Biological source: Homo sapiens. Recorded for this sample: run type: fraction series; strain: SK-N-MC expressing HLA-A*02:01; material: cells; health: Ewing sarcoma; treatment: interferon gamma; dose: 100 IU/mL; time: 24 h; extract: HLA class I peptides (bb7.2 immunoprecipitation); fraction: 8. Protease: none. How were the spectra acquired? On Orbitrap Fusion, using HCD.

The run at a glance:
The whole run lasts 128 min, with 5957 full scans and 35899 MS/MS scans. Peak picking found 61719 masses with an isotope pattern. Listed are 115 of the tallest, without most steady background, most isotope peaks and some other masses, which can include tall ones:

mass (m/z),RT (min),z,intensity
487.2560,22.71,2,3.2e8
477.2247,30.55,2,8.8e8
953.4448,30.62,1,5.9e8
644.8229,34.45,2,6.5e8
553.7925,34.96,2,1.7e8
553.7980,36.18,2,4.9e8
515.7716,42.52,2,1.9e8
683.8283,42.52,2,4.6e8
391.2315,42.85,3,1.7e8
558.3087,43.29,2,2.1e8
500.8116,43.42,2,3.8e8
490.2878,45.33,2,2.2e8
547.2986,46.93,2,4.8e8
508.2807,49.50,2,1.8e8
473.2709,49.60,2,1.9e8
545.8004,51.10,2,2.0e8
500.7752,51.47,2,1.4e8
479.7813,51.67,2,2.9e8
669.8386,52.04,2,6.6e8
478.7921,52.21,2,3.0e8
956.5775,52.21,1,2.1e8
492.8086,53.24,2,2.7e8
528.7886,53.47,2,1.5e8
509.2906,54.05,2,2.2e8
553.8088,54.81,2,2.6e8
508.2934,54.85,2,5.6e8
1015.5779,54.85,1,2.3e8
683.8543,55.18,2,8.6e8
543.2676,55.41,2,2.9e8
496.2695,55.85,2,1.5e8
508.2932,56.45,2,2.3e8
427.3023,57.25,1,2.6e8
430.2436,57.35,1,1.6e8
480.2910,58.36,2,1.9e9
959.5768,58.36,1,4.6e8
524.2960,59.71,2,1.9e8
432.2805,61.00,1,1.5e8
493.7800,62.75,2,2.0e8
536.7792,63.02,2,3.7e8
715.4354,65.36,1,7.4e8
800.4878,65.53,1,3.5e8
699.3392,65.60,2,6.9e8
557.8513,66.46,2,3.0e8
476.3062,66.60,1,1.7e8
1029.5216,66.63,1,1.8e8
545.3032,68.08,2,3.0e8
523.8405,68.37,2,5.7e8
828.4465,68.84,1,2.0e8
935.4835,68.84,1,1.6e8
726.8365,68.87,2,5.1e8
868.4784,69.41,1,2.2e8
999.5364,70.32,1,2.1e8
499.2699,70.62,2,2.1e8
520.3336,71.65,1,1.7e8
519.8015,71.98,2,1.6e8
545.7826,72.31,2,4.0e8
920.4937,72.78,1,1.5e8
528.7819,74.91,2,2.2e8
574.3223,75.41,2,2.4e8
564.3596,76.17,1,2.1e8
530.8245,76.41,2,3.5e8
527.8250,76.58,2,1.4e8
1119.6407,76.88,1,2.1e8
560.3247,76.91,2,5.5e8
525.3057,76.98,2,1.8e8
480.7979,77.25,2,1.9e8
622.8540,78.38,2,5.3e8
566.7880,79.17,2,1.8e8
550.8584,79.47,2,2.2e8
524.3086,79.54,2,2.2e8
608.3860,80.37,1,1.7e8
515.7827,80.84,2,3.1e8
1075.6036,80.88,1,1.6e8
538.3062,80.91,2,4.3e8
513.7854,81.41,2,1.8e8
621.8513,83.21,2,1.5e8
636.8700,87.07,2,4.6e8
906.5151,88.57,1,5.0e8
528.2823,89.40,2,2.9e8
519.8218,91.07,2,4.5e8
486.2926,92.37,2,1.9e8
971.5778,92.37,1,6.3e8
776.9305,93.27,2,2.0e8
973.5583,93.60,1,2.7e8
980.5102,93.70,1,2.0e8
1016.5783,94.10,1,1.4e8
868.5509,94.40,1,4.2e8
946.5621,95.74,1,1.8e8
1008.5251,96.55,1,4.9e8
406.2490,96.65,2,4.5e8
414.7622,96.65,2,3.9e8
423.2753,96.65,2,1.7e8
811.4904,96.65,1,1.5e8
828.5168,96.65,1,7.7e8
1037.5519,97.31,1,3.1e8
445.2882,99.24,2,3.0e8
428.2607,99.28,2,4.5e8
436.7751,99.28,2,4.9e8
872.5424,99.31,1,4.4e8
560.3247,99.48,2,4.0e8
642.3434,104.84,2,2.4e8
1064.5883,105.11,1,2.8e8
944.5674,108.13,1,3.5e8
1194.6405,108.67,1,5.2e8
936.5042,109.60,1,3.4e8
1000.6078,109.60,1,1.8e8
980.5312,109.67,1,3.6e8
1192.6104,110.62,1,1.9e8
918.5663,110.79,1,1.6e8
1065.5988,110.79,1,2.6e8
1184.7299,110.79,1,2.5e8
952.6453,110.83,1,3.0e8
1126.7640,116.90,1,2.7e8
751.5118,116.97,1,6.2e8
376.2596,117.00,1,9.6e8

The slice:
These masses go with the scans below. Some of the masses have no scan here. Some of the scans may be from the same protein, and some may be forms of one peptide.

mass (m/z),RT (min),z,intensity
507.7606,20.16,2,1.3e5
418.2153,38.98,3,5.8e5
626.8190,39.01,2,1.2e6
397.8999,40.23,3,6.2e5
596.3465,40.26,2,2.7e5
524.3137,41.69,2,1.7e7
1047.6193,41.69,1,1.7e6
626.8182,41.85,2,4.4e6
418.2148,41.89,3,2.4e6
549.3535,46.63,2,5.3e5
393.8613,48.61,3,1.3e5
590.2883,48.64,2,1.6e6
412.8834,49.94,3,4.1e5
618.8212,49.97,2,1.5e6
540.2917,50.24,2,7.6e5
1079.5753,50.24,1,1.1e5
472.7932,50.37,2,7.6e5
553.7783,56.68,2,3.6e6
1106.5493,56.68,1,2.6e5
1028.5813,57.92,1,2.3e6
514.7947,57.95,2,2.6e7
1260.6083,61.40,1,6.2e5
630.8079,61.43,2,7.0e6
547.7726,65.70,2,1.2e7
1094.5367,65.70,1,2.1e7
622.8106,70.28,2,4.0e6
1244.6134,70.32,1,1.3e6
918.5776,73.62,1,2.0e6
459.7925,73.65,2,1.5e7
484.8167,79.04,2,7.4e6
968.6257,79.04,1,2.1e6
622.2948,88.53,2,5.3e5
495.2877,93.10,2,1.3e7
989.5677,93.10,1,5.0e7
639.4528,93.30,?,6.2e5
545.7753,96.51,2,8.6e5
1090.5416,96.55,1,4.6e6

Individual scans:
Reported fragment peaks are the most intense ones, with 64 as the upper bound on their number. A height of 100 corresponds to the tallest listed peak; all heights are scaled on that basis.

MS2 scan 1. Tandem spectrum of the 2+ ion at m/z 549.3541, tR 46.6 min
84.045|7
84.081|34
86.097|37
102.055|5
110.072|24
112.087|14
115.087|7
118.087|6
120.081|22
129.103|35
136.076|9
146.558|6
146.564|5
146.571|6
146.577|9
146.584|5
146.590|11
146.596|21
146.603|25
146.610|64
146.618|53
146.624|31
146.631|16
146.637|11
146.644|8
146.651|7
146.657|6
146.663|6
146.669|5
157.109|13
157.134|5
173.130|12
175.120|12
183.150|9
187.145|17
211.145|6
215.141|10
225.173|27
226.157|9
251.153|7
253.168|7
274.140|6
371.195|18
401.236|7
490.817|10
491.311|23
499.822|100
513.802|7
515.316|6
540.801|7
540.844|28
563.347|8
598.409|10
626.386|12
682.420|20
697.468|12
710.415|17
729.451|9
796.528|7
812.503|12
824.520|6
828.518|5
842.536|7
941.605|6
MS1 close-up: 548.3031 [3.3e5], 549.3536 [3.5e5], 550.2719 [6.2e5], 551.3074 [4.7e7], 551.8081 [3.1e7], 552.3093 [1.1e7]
What each peak is: 118.087 y1 +V; 828.518 y7; 941.605 y8 +L; 401.236 b3 +RLM; 626.386 b5 +PK; 824.520 b7 +VV; 490.817 b8^2+ +R; 253.168 b2-NH3; 796.528 a7; 540.844 parent-NH3^2+; 84.081 Imm-K-NH3; 86.097 Imm-L/I; 112.087 Imm-R-NH3
Hits:
- RLMPKVVRV | 0.90
Protein: RILP-like protein 1 (RILPL1, Q5EBL4)

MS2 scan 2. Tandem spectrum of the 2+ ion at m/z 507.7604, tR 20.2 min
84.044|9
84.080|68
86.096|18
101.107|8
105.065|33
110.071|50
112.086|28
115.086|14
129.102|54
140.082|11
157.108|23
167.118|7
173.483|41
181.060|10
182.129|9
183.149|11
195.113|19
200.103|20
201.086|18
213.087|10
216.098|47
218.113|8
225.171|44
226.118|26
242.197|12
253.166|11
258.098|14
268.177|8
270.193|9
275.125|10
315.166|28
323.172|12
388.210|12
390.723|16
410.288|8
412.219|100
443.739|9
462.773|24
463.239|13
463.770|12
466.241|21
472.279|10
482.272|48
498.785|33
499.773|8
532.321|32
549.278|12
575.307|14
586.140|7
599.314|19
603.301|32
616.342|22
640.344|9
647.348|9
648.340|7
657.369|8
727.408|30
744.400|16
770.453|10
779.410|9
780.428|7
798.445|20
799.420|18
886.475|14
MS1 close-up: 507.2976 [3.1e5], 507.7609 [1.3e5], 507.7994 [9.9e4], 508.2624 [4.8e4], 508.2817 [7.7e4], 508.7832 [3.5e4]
What each peak is: 218.113 y2 +QA; 315.166 y3 +P; 412.219 y4 +P; 549.278 y5 +H; 799.420 y7 +IH; 216.098 b2 +SQ; 466.241 b4 +IH; 603.301 b5 +H; 463.239 b8^2+ +PPQ; 200.103 y2-H2O; 201.086 y2-NH3; 575.307 a5; 323.172 internal-PPQ; 388.210 internal-IHH; 84.044 Imm-Q-NH3; 86.096 Imm-L/I; 110.071 Imm-H
Hits:
- SQIHHPPQA | 0.99
Protein: Erbin (ERBIN, Q96RT1)
Further peaks fit a co-eluting peptide: RLPDASRKA/2 at m/z 507.30, with 270.193 b2; 482.272 b4; 532.321 y5; 640.344 b6; 647.348 y6; 744.400 y7

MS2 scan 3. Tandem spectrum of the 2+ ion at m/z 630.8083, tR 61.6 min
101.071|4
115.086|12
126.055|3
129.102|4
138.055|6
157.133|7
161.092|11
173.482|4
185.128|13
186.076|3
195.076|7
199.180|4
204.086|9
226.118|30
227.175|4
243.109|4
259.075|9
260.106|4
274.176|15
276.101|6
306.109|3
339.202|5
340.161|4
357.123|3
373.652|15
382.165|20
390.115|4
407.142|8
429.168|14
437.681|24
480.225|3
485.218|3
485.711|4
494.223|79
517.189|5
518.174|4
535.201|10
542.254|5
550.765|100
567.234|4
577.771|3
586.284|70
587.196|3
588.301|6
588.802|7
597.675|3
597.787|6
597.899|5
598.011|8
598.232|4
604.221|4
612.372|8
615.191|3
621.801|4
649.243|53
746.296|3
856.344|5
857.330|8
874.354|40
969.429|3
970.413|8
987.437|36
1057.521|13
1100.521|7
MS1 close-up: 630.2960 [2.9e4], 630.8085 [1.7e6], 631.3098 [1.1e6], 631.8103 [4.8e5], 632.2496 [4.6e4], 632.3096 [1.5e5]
What each peak is: 161.092 y2 +AA; 274.176 y3 +L; 612.372 y6 +PQI; 276.101 b2 +QM[+15.9949]; 407.142 b3 +M; 535.201 b4 +Q; 649.243 b5 +N; 746.296 b6 +P; 874.354 b7 +Q; 987.437 b8 +I; 1100.521 b9 +L; 259.075 b2-NH3; 390.115 b3-NH3; 517.189 b4-H2O; 518.174 b4-NH3; 856.344 b7-H2O; 857.330 b7-NH3; 969.429 b8-H2O; 970.413 b8-NH3; 101.071 a1; 621.801 parent-H2O^2+; 339.202 internal-PQI; 340.161 internal-QNP
Hits:
- QM[+15.9949]MQNPQILAA | 0.95
- QMM[+15.9949]QNPQILAA | 0.05
The fragments leave the site open.
Protein: Nucleosome assembly protein 1-like 1 (NAP1L1, P55209)

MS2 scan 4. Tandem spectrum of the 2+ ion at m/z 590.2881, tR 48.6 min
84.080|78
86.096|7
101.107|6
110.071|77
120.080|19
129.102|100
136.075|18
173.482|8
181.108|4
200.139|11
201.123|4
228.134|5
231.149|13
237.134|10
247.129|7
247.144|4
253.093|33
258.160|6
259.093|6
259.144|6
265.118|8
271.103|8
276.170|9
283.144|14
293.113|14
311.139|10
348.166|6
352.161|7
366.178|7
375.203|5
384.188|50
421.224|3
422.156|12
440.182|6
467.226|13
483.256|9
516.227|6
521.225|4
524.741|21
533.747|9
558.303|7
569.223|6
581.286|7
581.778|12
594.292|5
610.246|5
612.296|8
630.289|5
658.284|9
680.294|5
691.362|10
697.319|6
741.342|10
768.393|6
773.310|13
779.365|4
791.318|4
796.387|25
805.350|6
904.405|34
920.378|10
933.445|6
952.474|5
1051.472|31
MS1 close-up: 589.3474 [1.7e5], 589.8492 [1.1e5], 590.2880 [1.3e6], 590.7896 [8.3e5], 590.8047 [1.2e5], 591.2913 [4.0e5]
What each peak is: 247.129 y2 +DL; 384.188 y3 +H; 483.256 y4 +V; 612.296 y5 +E; 741.342 y6 +E; 904.405 y7 +Y; 1051.472 y8 +F; 276.170 b2 +KF; 697.319 b5 +YEE; 796.387 b6 +V; 933.445 b7 +H; 467.226 b7^2+; 524.741 b8^2+ +D; 366.178 y3-H2O; 594.292 y5-H2O; 258.160 b2-H2O; 259.144 b2-NH3; 421.224 b3-H2O; 680.294 b5-NH3; 779.365 b6-NH3; 516.227 b8-NH3^2+; 101.107 a1; 768.393 a6; 581.286 parent-H2O^2+; 581.778 parent-NH3^2+; 237.134 internal-VH; 253.093 internal-HD; 259.093 internal-EE; 265.118 internal-YE-CO; 283.144 internal-FY-CO; 293.113 internal-YE; 311.139 internal-FY; 352.161 internal-VHD; 422.156 internal-YEE; 440.182 internal-FYE; 521.225 internal-YEEV; 569.223 internal-FYEE; 84.080 Imm-K-NH3; 86.096 Imm-L/I; 110.071 Imm-H; 120.080 Imm-F; 136.075 Imm-Y
Hits:
- KFYEEVHDL | 0.99
Protein: Nucleosome assembly protein 1-like 1 (NAP1L1, P55209) (or a close relative)

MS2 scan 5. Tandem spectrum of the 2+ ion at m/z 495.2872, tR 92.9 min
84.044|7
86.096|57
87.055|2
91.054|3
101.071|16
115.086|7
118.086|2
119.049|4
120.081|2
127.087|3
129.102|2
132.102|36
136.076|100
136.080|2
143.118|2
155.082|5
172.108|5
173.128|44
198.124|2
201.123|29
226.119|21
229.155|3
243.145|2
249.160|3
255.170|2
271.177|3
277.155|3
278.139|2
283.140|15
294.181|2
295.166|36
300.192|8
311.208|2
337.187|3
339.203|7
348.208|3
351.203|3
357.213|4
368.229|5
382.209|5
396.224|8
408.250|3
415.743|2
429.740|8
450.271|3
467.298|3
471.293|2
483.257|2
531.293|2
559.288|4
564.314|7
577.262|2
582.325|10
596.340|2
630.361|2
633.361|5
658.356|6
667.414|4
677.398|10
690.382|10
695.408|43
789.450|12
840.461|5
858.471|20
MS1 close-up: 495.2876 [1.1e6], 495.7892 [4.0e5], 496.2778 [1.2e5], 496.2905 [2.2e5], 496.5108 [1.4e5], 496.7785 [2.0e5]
What each peak is: 132.102 y1 +L; 295.166 y2 +Y; 408.250 y3 +I; 633.361 y5 +PQ; 690.382 y6 +G; 789.450 y7 +V; 201.123 b2 +SL; 300.192 b3 +V; 357.213 b4 +G; 582.325 b6 +PQ; 695.408 b7 +I; 858.471 b8 +Y; 277.155 y2-H2O; 339.203 b4-H2O; 564.314 b6-H2O; 677.398 b7-H2O; 840.461 b8-H2O; 173.128 a2; 667.414 a7; 127.087 internal-GP-CO; 155.082 internal-GP; 198.124 internal-PQ-CO; 226.119 internal-PQ; 283.140 internal-GPQ; 382.209 internal-VGPQ; 396.224 internal-GPQI; 84.044 Imm-Q-NH3; 86.096 Imm-L/I; 101.071 Imm-Q; 136.076 Imm-Y
Hits:
- SLVGPQIYL | 0.99
Protein: C-myc promoter-binding protein (DENND4A, Q7Z401)

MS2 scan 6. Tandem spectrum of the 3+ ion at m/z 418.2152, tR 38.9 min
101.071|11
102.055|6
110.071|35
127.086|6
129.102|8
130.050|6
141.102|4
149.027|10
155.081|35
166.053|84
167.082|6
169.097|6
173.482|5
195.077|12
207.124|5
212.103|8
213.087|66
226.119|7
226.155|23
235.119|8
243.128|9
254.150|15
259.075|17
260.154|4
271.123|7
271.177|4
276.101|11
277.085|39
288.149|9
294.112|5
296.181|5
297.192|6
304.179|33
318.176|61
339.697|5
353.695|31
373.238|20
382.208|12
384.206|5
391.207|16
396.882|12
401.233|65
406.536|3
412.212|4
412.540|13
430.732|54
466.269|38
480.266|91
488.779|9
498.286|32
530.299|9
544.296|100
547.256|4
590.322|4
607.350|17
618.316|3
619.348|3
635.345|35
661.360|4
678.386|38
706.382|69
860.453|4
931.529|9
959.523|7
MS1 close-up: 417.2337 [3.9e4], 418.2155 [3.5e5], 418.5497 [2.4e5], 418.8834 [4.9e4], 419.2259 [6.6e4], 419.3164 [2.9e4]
What each peak is: 166.053 y1 +M[+15.9949]; 294.112 y2 +Q; 547.256 y5 +PGV; 288.149 b2 +RM; 401.233 b3 +L; 498.286 b4 +P; 635.345 b5 +H; 318.176 b5^2+; 706.382 b6 +A; 353.695 b6^2+; 860.453 b8 +PG; 430.732 b8^2+; 959.523 b9 +V; 480.266 b9^2+; 544.296 b10^2+ +Q; 102.055 y1-CH4SO; 276.101 y2-H2O; 277.085 y2-NH3; 271.123 b2-NH3; 384.206 b3-NH3; 618.316 b5-NH3; 260.154 a2; 373.238 a3; 607.350 a5; 678.386 a6; 931.529 a9; 396.882 parent-CH4SO^3+; 412.212 parent-H2O^3+; 412.540 parent-NH3^3+; 127.086 internal-PG-CO; 141.102 internal-AP-CO; 155.081 internal-PG; 169.097 internal-AP; 207.124 internal-PH-CO; 226.119 internal-APG; 235.119 internal-PH; 254.150 internal-PGV; 382.208 internal-PGVQ; 101.071 Imm-Q; 110.071 Imm-H
Hits:
- RMLPHAPGVQM[+15.9949] | 0.99
Protein: Histone deacetylase 1 (HDAC1, Q13547) (or a close relative)

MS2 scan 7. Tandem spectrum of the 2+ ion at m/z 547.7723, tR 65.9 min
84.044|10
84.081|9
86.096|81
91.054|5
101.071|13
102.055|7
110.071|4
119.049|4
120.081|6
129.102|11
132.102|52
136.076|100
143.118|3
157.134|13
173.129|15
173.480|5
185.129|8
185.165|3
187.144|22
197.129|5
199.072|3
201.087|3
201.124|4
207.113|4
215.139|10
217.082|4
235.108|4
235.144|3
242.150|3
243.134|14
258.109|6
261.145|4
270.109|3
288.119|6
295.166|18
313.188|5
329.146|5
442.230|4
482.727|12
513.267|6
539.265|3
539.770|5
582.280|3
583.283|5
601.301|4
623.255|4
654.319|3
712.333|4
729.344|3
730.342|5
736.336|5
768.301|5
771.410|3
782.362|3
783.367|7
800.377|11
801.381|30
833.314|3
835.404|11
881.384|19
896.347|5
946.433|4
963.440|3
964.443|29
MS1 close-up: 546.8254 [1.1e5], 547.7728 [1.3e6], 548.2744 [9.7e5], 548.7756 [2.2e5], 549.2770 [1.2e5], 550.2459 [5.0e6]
What each peak is: 132.102 y1 +L; 295.166 y2 +Y; 582.280 y5 +SEA; 782.362 y7 +EA; 185.129 b2 +AL; 313.188 b3 +Q; 442.230 b4 +E; 513.267 b5 +A; 729.344 b7 +SE; 800.377 b8 +A; 963.440 b9 +Y; 157.134 a2; 539.265 parent-NH3^2+; 199.072 internal-SE-H2O; 201.087 internal-EA; 207.113 internal-AY-CO; 217.082 internal-SE; 235.108 internal-AY; 242.150 internal-LQ; 258.109 internal-QE; 270.109 internal-EAS-H2O; 288.119 internal-EAS; 329.146 internal-QEA; 84.044 Imm-E-H2O; 86.096 Imm-L/I; 101.071 Imm-Q; 102.055 Imm-E; 136.076 Imm-Y
Hits:
- ALQEASEAYL | 0.99
Protein: Histone H3.3 (H3-3A, P84243) (or a close relative)

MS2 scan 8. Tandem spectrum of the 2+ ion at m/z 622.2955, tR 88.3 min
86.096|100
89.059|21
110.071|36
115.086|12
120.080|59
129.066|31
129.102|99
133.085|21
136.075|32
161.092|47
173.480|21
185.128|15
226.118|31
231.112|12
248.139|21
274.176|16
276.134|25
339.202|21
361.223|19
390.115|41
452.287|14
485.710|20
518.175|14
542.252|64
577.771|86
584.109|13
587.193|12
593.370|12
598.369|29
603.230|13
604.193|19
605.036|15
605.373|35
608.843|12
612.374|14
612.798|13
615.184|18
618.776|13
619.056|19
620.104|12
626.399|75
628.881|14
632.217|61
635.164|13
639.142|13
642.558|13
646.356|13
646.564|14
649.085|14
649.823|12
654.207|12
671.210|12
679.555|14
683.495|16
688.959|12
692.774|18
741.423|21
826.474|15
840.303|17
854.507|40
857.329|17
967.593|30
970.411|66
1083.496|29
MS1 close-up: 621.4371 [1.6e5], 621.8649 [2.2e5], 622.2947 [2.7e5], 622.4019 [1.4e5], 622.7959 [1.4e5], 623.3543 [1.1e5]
Against scan 3, the neutral mass is about 17.03 Da lighter. The peaks in common include scan 3's y2, y3 and y6. Shifted by that mass: that scan's b3 to 390.115, b4 to 518.175, b5 to 632.217, b7 to 857.329, b8 to 970.411.
What each peak is: 161.092 y2 +AA; 274.176 y3 +L; 612.374 y6 +PQI; 390.115 b3 +[-17.0265]-QMM[+15.9949]; 518.175 b4 +Q; 632.217 b5 +N; 857.329 b7 +PQ; 970.411 b8 +I; 1083.496 b9 +L; 615.184 b5-NH3; 840.303 b7-NH3; 339.202 internal-PQI; 452.287 internal-PQIL; 86.096 Imm-L/I
Hits:
- [-17.0265]-QMM[+15.9949]QNPQILAA | 0.65
- [-17.0265]-QM[+15.9949]MQNPQILAA | 0.30
The fragments leave the site open.
Protein: Nucleosome assembly protein 1-like 1 (NAP1L1, P55209)

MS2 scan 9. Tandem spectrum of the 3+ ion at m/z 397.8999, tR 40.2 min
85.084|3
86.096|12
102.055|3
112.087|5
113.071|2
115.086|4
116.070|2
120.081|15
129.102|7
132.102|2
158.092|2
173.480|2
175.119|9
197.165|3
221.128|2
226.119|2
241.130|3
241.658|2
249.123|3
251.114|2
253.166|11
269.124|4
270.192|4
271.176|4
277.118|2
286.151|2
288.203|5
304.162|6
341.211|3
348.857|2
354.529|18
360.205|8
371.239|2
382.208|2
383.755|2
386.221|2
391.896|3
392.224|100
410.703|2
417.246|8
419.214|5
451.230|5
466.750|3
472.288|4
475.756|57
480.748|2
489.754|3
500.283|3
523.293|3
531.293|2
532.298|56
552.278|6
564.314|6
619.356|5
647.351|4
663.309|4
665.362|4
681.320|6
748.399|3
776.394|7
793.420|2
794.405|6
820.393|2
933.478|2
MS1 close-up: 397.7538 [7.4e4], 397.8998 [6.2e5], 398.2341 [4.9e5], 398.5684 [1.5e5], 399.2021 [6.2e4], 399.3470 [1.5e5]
What each peak is: 132.102 y1 +I; 288.203 y2 +R; 417.246 y3 +E; 564.314 y4 +F; 665.362 y5 +T; 794.405 y6 +E; 475.756 y7^2+ +R; 532.298 y8^2+ +L; 270.192 y2-H2O; 271.176 y2-NH3; 647.351 y5-H2O; 776.394 y6-H2O; 933.478 y7-NH3; 466.750 y7-H2O^2+; 523.293 y8-H2O^2+; 391.896 parent-H2O^3+; 392.224 parent-NH3^3+; 221.128 internal-TF-CO; 249.123 internal-TF; 277.118 internal-FE; 286.151 internal-RE; 500.283 internal-LRET; 86.096 Imm-L/I; 102.055 Imm-E; 112.087 Imm-R-NH3; 120.081 Imm-F
Hits:
- KLRETFERI | 0.99
Protein: WW domain-binding protein 11 (WBP11, Q9Y2W2)

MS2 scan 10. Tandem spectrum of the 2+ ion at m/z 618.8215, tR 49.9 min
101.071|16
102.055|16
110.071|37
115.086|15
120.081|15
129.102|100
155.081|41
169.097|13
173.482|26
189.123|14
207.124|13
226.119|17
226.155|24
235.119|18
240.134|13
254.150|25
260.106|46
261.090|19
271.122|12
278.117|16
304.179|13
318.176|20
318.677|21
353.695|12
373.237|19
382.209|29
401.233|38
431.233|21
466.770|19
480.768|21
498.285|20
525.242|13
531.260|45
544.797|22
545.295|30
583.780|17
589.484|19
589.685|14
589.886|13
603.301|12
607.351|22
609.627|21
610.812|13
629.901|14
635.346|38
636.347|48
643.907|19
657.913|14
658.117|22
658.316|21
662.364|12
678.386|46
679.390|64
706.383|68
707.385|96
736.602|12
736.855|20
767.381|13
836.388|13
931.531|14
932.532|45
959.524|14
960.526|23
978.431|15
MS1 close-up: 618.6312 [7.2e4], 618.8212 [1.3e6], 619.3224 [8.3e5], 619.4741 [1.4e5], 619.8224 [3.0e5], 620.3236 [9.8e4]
Compared with scan 6, the neutral mass is about 16.00 Da lighter. The peaks in common include scan 6's b3, b4, b5, b5^2+, b6, b6^2+ and b9. Shifted by that mass: that scan's y2 to 278.117, y5 to 531.260.
What each peak is: 278.117 y2 +QM; 531.260 y5 +PGV; 401.233 b3 +RML; 498.285 b4 +P; 635.346 b5 +H; 318.176 b5^2+; 706.383 b6 +A; 353.695 b6^2+; 959.524 b9 +PGV; 260.106 y2-H2O; 261.090 y2-NH3; 271.122 b2-NH3; 373.237 a3; 607.351 a5; 678.386 a6; 931.531 a9; 226.119 internal-APG; 254.150 internal-PGV; 382.209 internal-PGVQ; 101.071 Imm-Q; 110.071 Imm-H
Hits:
- RMLPHAPGVQM | 0.99
Protein: Histone deacetylase 1 (HDAC1, Q13547) (or a close relative)

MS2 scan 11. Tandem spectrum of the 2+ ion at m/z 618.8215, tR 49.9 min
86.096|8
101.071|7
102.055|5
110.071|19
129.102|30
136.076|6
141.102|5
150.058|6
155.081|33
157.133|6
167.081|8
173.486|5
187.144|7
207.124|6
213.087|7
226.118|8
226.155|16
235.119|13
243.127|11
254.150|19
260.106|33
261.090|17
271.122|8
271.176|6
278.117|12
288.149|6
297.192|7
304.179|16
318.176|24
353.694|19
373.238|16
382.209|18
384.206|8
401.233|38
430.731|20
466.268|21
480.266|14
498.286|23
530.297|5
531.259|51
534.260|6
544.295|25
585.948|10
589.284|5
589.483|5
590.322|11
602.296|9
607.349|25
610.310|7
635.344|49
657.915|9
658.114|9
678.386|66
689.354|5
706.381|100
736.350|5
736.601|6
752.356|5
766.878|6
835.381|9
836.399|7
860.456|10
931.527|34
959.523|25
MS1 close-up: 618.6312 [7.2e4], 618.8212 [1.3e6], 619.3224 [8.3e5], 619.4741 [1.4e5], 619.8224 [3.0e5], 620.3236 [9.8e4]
The same precursor as scan 10 and at about the same time. Recurring here: that scan's b4, b5, b5^2+, b6, b6^2+, b9, y2 and y5.
What each peak is: 150.058 y1 +M; 278.117 y2 +Q; 531.259 y5 +PGV; 602.296 y6 +A; 288.149 b2 +RM; 401.233 b3 +L; 498.286 b4 +P; 635.344 b5 +H; 318.176 b5^2+; 706.381 b6 +A; 353.694 b6^2+; 860.456 b8 +PG; 430.731 b8^2+; 959.523 b9 +V; 480.266 b9^2+; 544.295 b10^2+ +Q; 260.106 y2-H2O; 261.090 y2-NH3; 271.122 b2-NH3; 384.206 b3-NH3; 689.354 b6-NH3; 373.238 a3; 607.349 a5; 678.386 a6; 931.527 a9; 610.310 parent-NH3^2+; 155.081 internal-PG; 207.124 internal-PH-CO; 226.118 internal-APG; 235.119 internal-PH; 254.150 internal-PGV; 382.209 internal-PGVQ; 86.096 Imm-L/I; 101.071 Imm-Q; 110.071 Imm-H
Hits:
- RMLPHAPGVQM | 0.99
Protein: Histone deacetylase 1 (HDAC1, Q13547) (or a close relative)

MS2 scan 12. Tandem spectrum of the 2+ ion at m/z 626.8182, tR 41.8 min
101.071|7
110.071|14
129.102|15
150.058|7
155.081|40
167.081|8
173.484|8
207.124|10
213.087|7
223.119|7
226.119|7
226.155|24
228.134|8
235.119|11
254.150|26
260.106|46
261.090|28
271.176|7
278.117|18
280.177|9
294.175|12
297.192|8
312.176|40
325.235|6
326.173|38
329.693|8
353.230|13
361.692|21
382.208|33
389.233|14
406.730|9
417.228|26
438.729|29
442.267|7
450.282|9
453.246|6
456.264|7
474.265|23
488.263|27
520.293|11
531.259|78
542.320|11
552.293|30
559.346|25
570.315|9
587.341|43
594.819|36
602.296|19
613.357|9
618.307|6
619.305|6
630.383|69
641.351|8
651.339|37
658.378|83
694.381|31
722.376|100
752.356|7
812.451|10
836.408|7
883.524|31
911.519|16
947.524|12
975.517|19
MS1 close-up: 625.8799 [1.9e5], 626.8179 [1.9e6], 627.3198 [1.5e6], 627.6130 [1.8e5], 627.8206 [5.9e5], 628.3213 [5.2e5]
Relative to scan 10, this peptide measures about 15.99 Da heavier. Shared peaks include that scan's y2 and y5. Moved by the same mass, divided by the ion's charge: scan 10's b3 to 417.228, b5 to 651.339, b5^2+ to 326.173, b6 to 722.376, b6^2+ to 361.692.
What each peak is: 150.058 y1 +M; 278.117 y2 +Q; 531.259 y5 +PGV; 602.296 y6 +A; 836.408 y8 +PH; 417.228 b3 +RM[+15.9949]L; 651.339 b5 +PH; 326.173 b5^2+; 722.376 b6 +A; 361.692 b6^2+; 438.729 b8^2+ +PG; 975.517 b9 +V; 488.263 b9^2+; 552.293 b10^2+ +Q; 260.106 y2-H2O; 261.090 y2-NH3; 353.230 b3-CH4SO; 450.282 b4-CH4SO; 587.341 b5-CH4SO; 658.378 b6-CH4SO; 812.451 b8-CH4SO; 911.519 b9-CH4SO; 389.233 a3; 694.381 a6; 947.524 a9; 594.819 parent-CH4SO^2+; 618.307 parent-NH3^2+; 226.119 internal-APG; 254.150 internal-PGV; 382.208 internal-PGVQ; 101.071 Imm-Q; 110.071 Imm-H
Hits:
- RM[+15.9949]LPHAPGVQM | 0.99
Protein: Histone deacetylase 1 (HDAC1, Q13547) (or a close relative)

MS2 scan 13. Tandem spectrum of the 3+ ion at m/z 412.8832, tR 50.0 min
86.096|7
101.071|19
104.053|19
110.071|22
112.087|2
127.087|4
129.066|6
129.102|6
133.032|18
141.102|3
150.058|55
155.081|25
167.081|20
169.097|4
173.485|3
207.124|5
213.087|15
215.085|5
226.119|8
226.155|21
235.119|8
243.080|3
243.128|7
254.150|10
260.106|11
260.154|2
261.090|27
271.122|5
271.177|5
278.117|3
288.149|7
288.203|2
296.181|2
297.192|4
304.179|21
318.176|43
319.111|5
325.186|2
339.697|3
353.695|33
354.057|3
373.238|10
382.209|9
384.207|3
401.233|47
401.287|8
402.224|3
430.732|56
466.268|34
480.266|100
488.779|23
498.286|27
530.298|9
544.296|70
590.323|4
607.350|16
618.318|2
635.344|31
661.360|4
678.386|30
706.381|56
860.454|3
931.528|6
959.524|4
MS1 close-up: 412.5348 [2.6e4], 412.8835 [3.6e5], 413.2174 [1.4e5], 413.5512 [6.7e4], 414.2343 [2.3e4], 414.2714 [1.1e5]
The same neutral mass as scan 10, at another charge and at about the same time. Shared peaks include that scan's b3, b4, b5, b5^2+, b6, b6^2+, b9 and y2.
What each peak is: 150.058 y1 +M; 278.117 y2 +Q; 288.149 b2 +RM; 401.233 b3 +L; 498.286 b4 +P; 635.344 b5 +H; 318.176 b5^2+; 706.381 b6 +A; 353.695 b6^2+; 402.224 b7^2+ +P; 860.454 b8 +G; 430.732 b8^2+; 959.524 b9 +V; 480.266 b9^2+; 544.296 b10^2+ +Q; 260.106 y2-H2O; 261.090 y2-NH3; 271.122 b2-NH3; 384.207 b3-NH3; 618.318 b5-NH3; 260.154 a2; 373.238 a3; 607.350 a5; 678.386 a6; 931.528 a9; 127.087 internal-PG-CO; 141.102 internal-AP-CO; 155.081 internal-PG; 169.097 internal-AP; 207.124 internal-PH-CO; 226.119 internal-APG; 235.119 internal-PH; 254.150 internal-PGV; 325.186 internal-APGV; 382.209 internal-PGVQ; 86.096 Imm-L/I; 101.071 Imm-Q; 104.053 Imm-M; 110.071 Imm-H; 112.087 Imm-R-NH3
Hits:
- RMLPHAPGVQM | 0.99
Protein: Histone deacetylase 1 (HDAC1, Q13547) (or a close relative)

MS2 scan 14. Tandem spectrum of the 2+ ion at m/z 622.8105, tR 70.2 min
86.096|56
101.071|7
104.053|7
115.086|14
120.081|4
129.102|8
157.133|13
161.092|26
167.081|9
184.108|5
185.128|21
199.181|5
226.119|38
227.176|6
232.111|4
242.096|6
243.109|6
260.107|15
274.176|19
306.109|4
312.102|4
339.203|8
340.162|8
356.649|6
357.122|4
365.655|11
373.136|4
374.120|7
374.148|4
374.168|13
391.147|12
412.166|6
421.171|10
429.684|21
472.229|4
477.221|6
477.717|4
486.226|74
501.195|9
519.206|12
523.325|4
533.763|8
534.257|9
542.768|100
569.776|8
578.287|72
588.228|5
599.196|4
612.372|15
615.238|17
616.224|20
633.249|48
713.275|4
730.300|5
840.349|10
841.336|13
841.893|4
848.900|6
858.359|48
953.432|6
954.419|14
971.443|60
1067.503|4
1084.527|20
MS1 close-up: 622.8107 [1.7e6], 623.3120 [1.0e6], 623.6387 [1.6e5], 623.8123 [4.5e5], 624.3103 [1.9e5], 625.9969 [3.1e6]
Compared with scan 3, the neutral mass is about 16.00 Da lighter. Shared peaks include scan 3's y2, y3 and y6. Shifted by that mass: scan 3's b2 to 260.107, b3 to 391.147, b4 to 519.206, b5 to 633.249, b6 to 730.300.
What each peak is: 161.092 y2 +AA; 274.176 y3 +L; 612.372 y6 +PQI; 260.107 b2 +QM; 391.147 b3 +M; 519.206 b4 +Q; 633.249 b5 +N; 730.300 b6 +P; 858.359 b7 +Q; 971.443 b8 +I; 1084.527 b9 +L; 242.096 b2-H2O; 373.136 b3-H2O; 374.120 b3-NH3; 501.195 b4-H2O; 615.238 b5-H2O; 616.224 b5-NH3; 713.275 b6-NH3; 840.349 b7-H2O; 841.336 b7-NH3; 953.432 b8-H2O; 954.419 b8-NH3; 1067.503 b9-NH3; 101.071 a1; 232.111 a2; 157.133 internal-LA-CO; 185.128 internal-LA; 199.181 internal-IL-CO; 226.119 internal-PQ; 227.176 internal-IL; 243.109 internal-QN; 339.203 internal-PQI; 340.162 internal-QNP; 374.148 internal-MQN; 523.325 internal-PQILA; 86.096 Imm-L/I; 104.053 Imm-M
Hits:
- QMMQNPQILAA | 0.99
Protein: Nucleosome assembly protein 1-like 1 (NAP1L1, P55209)

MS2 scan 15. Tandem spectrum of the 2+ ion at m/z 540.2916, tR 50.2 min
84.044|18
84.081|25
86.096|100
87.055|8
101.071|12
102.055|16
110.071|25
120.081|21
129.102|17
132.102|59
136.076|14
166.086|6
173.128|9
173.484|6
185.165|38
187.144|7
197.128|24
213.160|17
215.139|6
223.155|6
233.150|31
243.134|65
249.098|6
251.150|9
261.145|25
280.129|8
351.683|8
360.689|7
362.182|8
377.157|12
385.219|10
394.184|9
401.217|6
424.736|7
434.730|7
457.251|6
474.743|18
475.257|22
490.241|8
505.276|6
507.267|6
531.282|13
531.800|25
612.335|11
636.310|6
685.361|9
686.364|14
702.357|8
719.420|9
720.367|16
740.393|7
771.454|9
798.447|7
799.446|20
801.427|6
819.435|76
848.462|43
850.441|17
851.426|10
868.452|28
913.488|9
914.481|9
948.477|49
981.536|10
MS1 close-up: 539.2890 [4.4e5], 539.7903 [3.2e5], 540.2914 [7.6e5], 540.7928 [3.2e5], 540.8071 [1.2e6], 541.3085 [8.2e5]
What each peak is: 132.102 y1 +L; 261.145 y2 +E; 505.276 b4; 720.367 b6 +NT; 360.689 b6^2+; 819.435 b7 +V; 948.477 b8 +E; 474.743 b8^2+; 243.134 y2-H2O; 702.357 b6-H2O; 351.683 b6-H2O^2+; 801.427 b7-H2O; 401.217 b7-H2O^2+; 531.282 parent-H2O^2+; 84.044 Imm-E-H2O; 84.081 Imm-K-NH3; 86.096 Imm-L/I; 87.055 Imm-N; 101.071 Imm-Q; 102.055 Imm-E; 120.081 Imm-F
Hits:
- KTFQNTVEL | 0.99
Protein: Erbin (ERBIN, Q96RT1)
Further peaks fit a co-eluting peptide: VLQQHLETL/2 at m/z 540.81, with 213.160 b2; 233.150 y2; 612.335 y5; 719.420 b6; 740.393 y6; 848.462 b7; 868.452 y7; 981.536 y8

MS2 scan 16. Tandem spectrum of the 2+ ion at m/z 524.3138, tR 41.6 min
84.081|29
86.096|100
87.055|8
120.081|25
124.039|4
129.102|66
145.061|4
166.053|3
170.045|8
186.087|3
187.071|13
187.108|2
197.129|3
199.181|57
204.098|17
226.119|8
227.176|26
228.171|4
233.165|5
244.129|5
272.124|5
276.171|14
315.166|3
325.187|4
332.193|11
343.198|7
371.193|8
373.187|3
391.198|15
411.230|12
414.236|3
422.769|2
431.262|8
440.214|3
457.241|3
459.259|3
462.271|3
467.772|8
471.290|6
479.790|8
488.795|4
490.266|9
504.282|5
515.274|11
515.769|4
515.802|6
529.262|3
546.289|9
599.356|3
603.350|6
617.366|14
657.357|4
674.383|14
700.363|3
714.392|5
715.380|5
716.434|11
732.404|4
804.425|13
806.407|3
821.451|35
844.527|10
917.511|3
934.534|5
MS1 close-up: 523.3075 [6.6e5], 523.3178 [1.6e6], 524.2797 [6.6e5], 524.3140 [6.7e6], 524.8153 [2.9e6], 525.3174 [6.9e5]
What each peak is: 204.098 y2 +NA; 332.193 y3 +K; 431.262 y4 +V; 546.289 y5 +D; 674.383 y6 +K; 821.451 y7 +F; 411.230 y7^2+; 934.534 y8 +L; 467.772 y8^2+; 227.176 b2 +LL; 617.366 b5 +FKD; 716.434 b6 +V; 844.527 b7 +K; 422.769 b7^2+; 479.790 b8^2+ +N; 186.087 y2-H2O; 187.071 y2-NH3; 315.166 y3-NH3; 414.236 y4-NH3; 529.262 y5-NH3; 657.357 y6-NH3; 804.425 y7-NH3; 917.511 y8-NH3; 459.259 y8-NH3^2+; 599.356 b5-H2O; 199.181 a2; 515.802 parent-NH3^2+; 228.171 internal-VK; 244.129 internal-KD; 276.171 internal-FK; 343.198 internal-KDV; 391.198 internal-FKD; 457.241 internal-DVKN; 471.290 internal-KDVK; 490.266 internal-FKDV; 504.282 internal-LFKD; 84.081 Imm-K-NH3; 86.096 Imm-L/I; 87.055 Imm-N; 120.081 Imm-F
Hits:
- LLFKDVKNA | 0.99
Protein: EKC/KEOPS complex subunit TPRKB (TPRKB, Q9Y3C4)

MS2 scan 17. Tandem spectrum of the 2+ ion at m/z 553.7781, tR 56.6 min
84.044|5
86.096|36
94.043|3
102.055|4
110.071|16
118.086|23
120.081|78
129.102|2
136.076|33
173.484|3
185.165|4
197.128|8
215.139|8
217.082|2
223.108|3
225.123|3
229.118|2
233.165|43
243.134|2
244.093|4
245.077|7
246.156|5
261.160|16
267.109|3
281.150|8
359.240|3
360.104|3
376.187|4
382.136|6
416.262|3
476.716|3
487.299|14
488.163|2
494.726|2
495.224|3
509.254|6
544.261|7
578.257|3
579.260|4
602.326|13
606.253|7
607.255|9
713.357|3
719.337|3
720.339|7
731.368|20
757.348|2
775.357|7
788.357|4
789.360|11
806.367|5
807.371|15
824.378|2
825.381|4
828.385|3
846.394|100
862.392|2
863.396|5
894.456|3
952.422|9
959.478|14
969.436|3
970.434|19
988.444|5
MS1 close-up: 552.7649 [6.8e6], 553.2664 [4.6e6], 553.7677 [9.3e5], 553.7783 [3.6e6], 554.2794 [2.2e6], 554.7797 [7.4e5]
What each peak is: 246.156 y2 +RA; 359.240 y3 +L; 487.299 y4 +Q; 602.326 y5 +D; 731.368 y6 +E; 846.394 y7 +D; 959.478 y8 +L; 261.160 b2 +FL; 376.187 b3 +D; 509.254 b8^2+; 713.357 y6-H2O; 828.385 y7-H2O; 233.165 a2; 217.082 internal-DE-CO; 229.118 internal-LD; 244.093 internal-DQ; 245.077 internal-DE; 360.104 internal-DED; 488.163 internal-DEDQ; 84.044 Imm-E-H2O; 86.096 Imm-L/I; 102.055 Imm-E; 120.081 Imm-F
Hits:
- FLDEDQLRA | 0.99
Protein: CDAN1-interacting nuclease 1 (CDIN1, Q9Y2V0)

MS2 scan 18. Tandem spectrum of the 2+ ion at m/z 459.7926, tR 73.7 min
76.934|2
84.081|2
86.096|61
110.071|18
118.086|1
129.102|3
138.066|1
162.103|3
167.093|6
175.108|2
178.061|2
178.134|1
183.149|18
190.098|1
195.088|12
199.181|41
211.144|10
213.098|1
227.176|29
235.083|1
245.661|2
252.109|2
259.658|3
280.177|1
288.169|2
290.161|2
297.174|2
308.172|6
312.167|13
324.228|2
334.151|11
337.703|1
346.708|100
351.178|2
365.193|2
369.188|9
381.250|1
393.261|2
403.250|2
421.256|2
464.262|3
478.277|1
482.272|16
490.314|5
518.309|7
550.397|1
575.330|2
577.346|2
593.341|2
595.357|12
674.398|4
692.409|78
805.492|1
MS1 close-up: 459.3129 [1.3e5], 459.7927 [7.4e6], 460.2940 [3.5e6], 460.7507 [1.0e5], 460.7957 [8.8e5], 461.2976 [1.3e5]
What each peak is: 118.086 y1 +V; 175.108 y2 +G; 312.167 y3 +H; 369.188 y4 +G; 482.272 y5 +L; 595.357 y6 +L; 692.409 y7 +P; 346.708 y7^2+; 805.492 y8 +L; 403.250 y8^2+; 227.176 b2 +IL; 324.228 b3 +P; 550.397 b5 +LL; 351.178 y4-H2O; 199.181 a2; 167.093 internal-GH-CO; 183.149 internal-LP-CO; 195.088 internal-GH; 211.144 internal-LP; 252.109 internal-GHG; 308.172 internal-LGH; 365.193 internal-LGHG; 381.250 internal-PLLG; 421.256 internal-LLGH; 518.309 internal-PLLGH; 575.330 internal-PLLGHG; 86.096 Imm-L/I; 110.071 Imm-H
Hits:
- ILPLLGHGV | 0.99
Protein: WW domain-binding protein 11 (WBP11, Q9Y2W2)

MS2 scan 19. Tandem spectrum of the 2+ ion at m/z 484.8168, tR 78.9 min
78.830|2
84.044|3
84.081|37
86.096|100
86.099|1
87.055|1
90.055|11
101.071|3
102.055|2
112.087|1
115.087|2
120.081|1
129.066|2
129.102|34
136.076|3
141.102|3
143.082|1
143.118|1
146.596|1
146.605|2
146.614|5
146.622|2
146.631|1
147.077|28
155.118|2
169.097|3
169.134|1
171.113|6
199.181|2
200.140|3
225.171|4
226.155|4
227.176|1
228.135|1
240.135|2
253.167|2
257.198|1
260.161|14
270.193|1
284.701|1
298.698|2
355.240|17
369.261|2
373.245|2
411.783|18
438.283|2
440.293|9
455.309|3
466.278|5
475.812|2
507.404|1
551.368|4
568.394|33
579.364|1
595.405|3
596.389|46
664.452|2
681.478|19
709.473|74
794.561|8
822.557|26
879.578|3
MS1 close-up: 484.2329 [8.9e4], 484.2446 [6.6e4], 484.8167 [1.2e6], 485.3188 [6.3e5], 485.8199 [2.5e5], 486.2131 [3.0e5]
What each peak is: 90.055 y1 +A; 147.077 y2 +G; 260.161 y3 +I; 373.245 y4 +L; 270.193 b2 +RL; 369.261 b3 +V; 596.389 b5 +NI; 298.698 b5^2+; 709.473 b6 +L; 355.240 b6^2+; 822.557 b7 +I; 411.783 b7^2+; 879.578 b8 +G; 440.293 b8^2+; 129.066 y2-H2O; 253.167 b2-NH3; 466.278 b4-NH3; 579.364 b5-NH3; 568.394 a5; 681.478 a6; 794.561 a7; 475.812 parent-H2O^2+; 143.118 internal-IG-CO; 171.113 internal-IG; 199.181 internal-IL-CO; 200.140 internal-NI-CO; 227.176 internal-IL; 228.135 internal-NI; 86.096 Imm-L/I; 87.055 Imm-N; 112.087 Imm-R-NH3
Hits:
- RLVNILIGA | 0.99
Protein: Ral GTPase-activating protein subunit beta (RALGAPB, Q86X10)

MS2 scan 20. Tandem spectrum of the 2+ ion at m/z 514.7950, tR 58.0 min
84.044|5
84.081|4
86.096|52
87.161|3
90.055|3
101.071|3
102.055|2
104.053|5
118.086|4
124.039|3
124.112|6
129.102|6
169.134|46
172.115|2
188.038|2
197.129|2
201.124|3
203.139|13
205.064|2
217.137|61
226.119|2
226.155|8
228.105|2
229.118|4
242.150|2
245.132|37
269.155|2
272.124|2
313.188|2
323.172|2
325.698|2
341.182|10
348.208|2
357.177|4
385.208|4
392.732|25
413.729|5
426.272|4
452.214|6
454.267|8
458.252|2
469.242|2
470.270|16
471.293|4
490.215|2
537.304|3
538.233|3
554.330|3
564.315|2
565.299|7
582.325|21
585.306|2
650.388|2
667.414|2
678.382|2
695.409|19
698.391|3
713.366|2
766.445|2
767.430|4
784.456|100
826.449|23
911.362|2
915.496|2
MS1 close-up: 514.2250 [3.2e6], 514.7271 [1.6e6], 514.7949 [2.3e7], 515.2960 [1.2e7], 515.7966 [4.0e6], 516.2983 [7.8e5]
What each peak is: 90.055 y1 +A; 203.139 y2 +L; 784.456 y7; 392.732 y7^2+; 915.496 y8 +M; 458.252 y8^2+; 245.132 b2 +IM; 585.306 b5 +PKD; 698.391 b6 +I; 826.449 b7 +Q; 413.729 b7^2+; 313.188 y3-H2O; 426.272 y4-H2O; 766.445 y7-H2O; 767.430 y7-NH3; 341.182 b6-NH3^2+; 217.137 a2; 201.124 internal-DI-CO; 226.155 internal-PK; 229.118 internal-DI; 242.150 internal-IQ; 357.177 internal-DIQ; 454.267 internal-PKDI; 582.325 internal-PKDIQ; 695.409 internal-PKDIQL; 84.044 Imm-Q-NH3; 84.081 Imm-K-NH3; 86.096 Imm-L/I; 101.071 Imm-Q; 104.053 Imm-M
Hits:
- IMPKDIQLA | 0.98
Protein: Histone H3.3 (H3-3A, P84243) (or a close relative)

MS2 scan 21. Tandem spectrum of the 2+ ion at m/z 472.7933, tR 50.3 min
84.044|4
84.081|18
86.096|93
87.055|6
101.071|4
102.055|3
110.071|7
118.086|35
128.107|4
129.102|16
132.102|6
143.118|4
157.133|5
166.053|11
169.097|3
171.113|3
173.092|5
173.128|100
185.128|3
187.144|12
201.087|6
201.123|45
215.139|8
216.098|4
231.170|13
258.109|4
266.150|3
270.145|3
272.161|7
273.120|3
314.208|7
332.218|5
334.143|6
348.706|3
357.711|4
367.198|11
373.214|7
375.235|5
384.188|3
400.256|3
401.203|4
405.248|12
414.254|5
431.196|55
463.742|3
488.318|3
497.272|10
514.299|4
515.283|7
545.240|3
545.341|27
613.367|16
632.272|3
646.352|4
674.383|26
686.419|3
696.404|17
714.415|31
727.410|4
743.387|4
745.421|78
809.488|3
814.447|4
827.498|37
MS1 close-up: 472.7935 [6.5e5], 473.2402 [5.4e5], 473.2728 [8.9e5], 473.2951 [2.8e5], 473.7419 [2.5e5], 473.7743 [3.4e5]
What each peak is: 118.086 y1 +V; 231.170 y2 +L; 332.218 y3 +T; 171.113 b2 +VA; 514.299 b5 +KNT; 613.367 b6 +V; 714.415 b7 +T; 357.711 b7^2+; 827.498 b8 +L; 414.254 b8^2+; 314.208 y3-H2O; 497.272 b5-NH3; 696.404 b7-H2O; 348.706 b7-H2O^2+; 809.488 b8-H2O; 405.248 b8-H2O^2+; 143.118 a2; 686.419 a7; 84.081 Imm-K-NH3; 86.096 Imm-L/I; 87.055 Imm-N
Hits:
- VAKNTVTLV | 0.45
- KLSQGVTLV | 0.45
More than one peptide fits the precursor and some of the fragments.
Further peaks fit a co-eluting peptide: SLAEGLRTV/2 at m/z 473.27, with 201.123 b2; 272.161 b3; 375.235 y3; 401.203 b4; 488.318 y4; 545.341 y5; 674.383 y6; 727.410 b7; 745.421 y7

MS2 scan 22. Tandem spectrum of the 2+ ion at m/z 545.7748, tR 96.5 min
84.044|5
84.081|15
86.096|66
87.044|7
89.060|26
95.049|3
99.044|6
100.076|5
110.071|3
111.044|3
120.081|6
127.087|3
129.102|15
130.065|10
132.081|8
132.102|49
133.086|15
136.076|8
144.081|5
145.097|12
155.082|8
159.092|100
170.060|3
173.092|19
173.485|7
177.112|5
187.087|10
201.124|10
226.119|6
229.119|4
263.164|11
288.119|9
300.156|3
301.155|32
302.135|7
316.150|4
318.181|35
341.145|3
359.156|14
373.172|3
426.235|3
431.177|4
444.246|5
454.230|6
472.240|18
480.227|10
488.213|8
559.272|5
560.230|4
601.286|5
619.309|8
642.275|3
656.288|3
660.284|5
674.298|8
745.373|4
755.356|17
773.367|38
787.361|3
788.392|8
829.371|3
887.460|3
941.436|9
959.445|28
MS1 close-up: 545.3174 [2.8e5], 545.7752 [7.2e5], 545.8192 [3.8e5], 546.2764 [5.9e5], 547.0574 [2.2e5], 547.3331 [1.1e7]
What each peak is: 132.102 y1 +L; 318.181 y2 +W; 619.309 y5 +SDV; 173.092 b2 +AT; 359.156 b4 +AD; 472.240 b5 +I; 559.272 b6 +S; 674.298 b7 +D; 773.367 b8 +V; 959.445 b9 +W; 155.082 b2-H2O; 226.119 b3-H2O; 341.145 b4-H2O; 454.230 b5-H2O; 656.288 b7-H2O; 755.356 b8-H2O; 941.436 b9-H2O; 145.097 a2; 444.246 a5; 745.373 a8; 201.124 internal-IS; 229.119 internal-DI; 288.119 internal-TAD; 300.156 internal-ADI; 302.135 internal-SDV; 316.150 internal-DIS; 431.177 internal-DISD; 488.213 internal-SDVW; 86.096 Imm-L/I; 159.092 Imm-W
Hits:
- ATADISDVWL | 0.99
Protein: RNA polymerase-associated protein CTR9 homolog (CTR9, Q6PD62)

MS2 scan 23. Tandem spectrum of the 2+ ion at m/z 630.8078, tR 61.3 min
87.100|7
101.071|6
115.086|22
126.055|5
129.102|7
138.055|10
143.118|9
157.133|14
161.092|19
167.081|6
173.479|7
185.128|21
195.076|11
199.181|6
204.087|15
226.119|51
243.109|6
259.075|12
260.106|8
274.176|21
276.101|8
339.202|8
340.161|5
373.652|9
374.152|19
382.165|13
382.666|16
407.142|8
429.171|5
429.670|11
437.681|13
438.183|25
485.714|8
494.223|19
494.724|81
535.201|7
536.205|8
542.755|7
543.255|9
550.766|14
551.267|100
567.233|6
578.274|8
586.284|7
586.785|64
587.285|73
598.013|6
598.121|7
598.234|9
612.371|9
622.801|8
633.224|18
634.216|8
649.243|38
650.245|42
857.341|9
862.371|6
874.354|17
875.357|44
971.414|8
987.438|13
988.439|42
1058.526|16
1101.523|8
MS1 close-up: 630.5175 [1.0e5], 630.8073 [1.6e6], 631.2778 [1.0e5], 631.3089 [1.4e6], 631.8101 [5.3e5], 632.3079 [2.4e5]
The same precursor as scan 3 and at about the same time. Recurring here: scan 3's b3, b4, b5, b7, b8, y2, y3 and y6.
What each peak is: 161.092 y2 +AA; 274.176 y3 +L; 612.371 y6 +PQI; 276.101 b2 +QM[+15.9949]; 407.142 b3 +M; 535.201 b4 +Q; 649.243 b5 +N; 874.354 b7 +PQ; 987.438 b8 +I; 259.075 b2-NH3; 101.071 a1
Hits:
- QM[+15.9949]MQNPQILAA | 0.80
- QMM[+15.9949]QNPQILAA | 0.10
The fragments leave the site open.
Protein: Nucleosome assembly protein 1-like 1 (NAP1L1, P55209)

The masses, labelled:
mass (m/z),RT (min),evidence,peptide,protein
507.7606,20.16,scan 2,SQIHHPPQA,ERBIN
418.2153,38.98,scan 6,RMLPHAPGVQM[+15.9949],HDAC1 (or a close relative)
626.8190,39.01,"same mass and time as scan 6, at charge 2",RMLPHAPGVQM[+15.9949],HDAC1 (or a close relative)
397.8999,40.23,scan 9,KLRETFERI,WBP11
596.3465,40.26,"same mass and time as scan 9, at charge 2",KLRETFERI,WBP11
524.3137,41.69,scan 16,LLFKDVKNA,TPRKB
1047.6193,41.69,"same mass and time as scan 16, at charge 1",LLFKDVKNA,TPRKB
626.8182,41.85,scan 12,RM[+15.9949]LPHAPGVQM,HDAC1 (or a close relative)
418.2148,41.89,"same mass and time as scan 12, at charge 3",RM[+15.9949]LPHAPGVQM,HDAC1 (or a close relative)
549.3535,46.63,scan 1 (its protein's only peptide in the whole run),RLMPKVVRV,RILPL1 (rests on one peptide)
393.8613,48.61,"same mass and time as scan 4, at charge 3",KFYEEVHDL,NAP1L1 (or a close relative)
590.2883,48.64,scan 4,KFYEEVHDL,NAP1L1 (or a close relative)
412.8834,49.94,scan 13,RMLPHAPGVQM,HDAC1 (or a close relative)
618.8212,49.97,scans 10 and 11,RMLPHAPGVQM,HDAC1 (or a close relative)
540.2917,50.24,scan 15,KTFQNTVEL,ERBIN
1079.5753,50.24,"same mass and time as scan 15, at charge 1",KTFQNTVEL,ERBIN
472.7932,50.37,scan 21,VAKNTVTLV (only a guess),-
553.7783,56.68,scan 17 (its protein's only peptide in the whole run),FLDEDQLRA,CDIN1 (rests on one peptide)
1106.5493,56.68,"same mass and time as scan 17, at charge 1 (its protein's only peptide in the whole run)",FLDEDQLRA,CDIN1 (rests on one peptide)
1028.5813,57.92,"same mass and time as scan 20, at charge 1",IMPKDIQLA,H3-3A (or a close relative)
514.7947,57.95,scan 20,IMPKDIQLA,H3-3A (or a close relative)
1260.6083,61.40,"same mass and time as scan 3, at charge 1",QM[+15.9949]MQNPQILAA (site uncertain),NAP1L1
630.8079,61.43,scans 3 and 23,QM[+15.9949]MQNPQILAA (site uncertain),NAP1L1
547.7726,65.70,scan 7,ALQEASEAYL,H3-3A (or a close relative)
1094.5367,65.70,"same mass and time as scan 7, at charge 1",ALQEASEAYL,H3-3A (or a close relative)
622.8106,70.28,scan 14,QMMQNPQILAA,NAP1L1
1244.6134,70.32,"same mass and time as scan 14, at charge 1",QMMQNPQILAA,NAP1L1
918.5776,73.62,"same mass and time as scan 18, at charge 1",ILPLLGHGV,WBP11
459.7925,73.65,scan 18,ILPLLGHGV,WBP11
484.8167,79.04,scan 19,RLVNILIGA,RALGAPB
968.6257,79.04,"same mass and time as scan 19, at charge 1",RLVNILIGA,RALGAPB
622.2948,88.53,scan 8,[-17.0265]-QMM[+15.9949]QNPQILAA (site uncertain),NAP1L1
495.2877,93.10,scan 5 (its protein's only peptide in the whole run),SLVGPQIYL,DENND4A (rests on one peptide)
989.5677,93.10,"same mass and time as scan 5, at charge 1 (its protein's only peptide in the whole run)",SLVGPQIYL,DENND4A (rests on one peptide)
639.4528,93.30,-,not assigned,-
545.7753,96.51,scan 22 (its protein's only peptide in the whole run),ATADISDVWL,CTR9 (rests on one peptide)
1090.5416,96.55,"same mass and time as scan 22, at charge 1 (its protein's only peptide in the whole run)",ATADISDVWL,CTR9 (rests on one peptide)

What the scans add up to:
- Scans 2 and 15: 2 peptides of Erbin (ERBIN, Q96RT1). These scans cover residues 1271-1279 and 1396-1404 of its 1412 residues.
- Scans 3, 4, 8, 14 and 23: 2 peptides of Nucleosome assembly protein 1-like 1 (NAP1L1, P55209). These scans cover residues 41-51 and 94-102 of its 391 residues. 1 of the peptides could also come from a close relative.
- Scans 7 and 20: 2 peptides of Histone H3.3 (H3-3A, P84243). These scans cover residues 92-101 and 120-128 of its 136 residues. Each could also come from a close relative.
- Scans 9 and 18: 2 peptides of WW domain-binding protein 11 (WBP11, Q9Y2W2). These scans cover residues 84-92 and 182-190 of its 641 residues.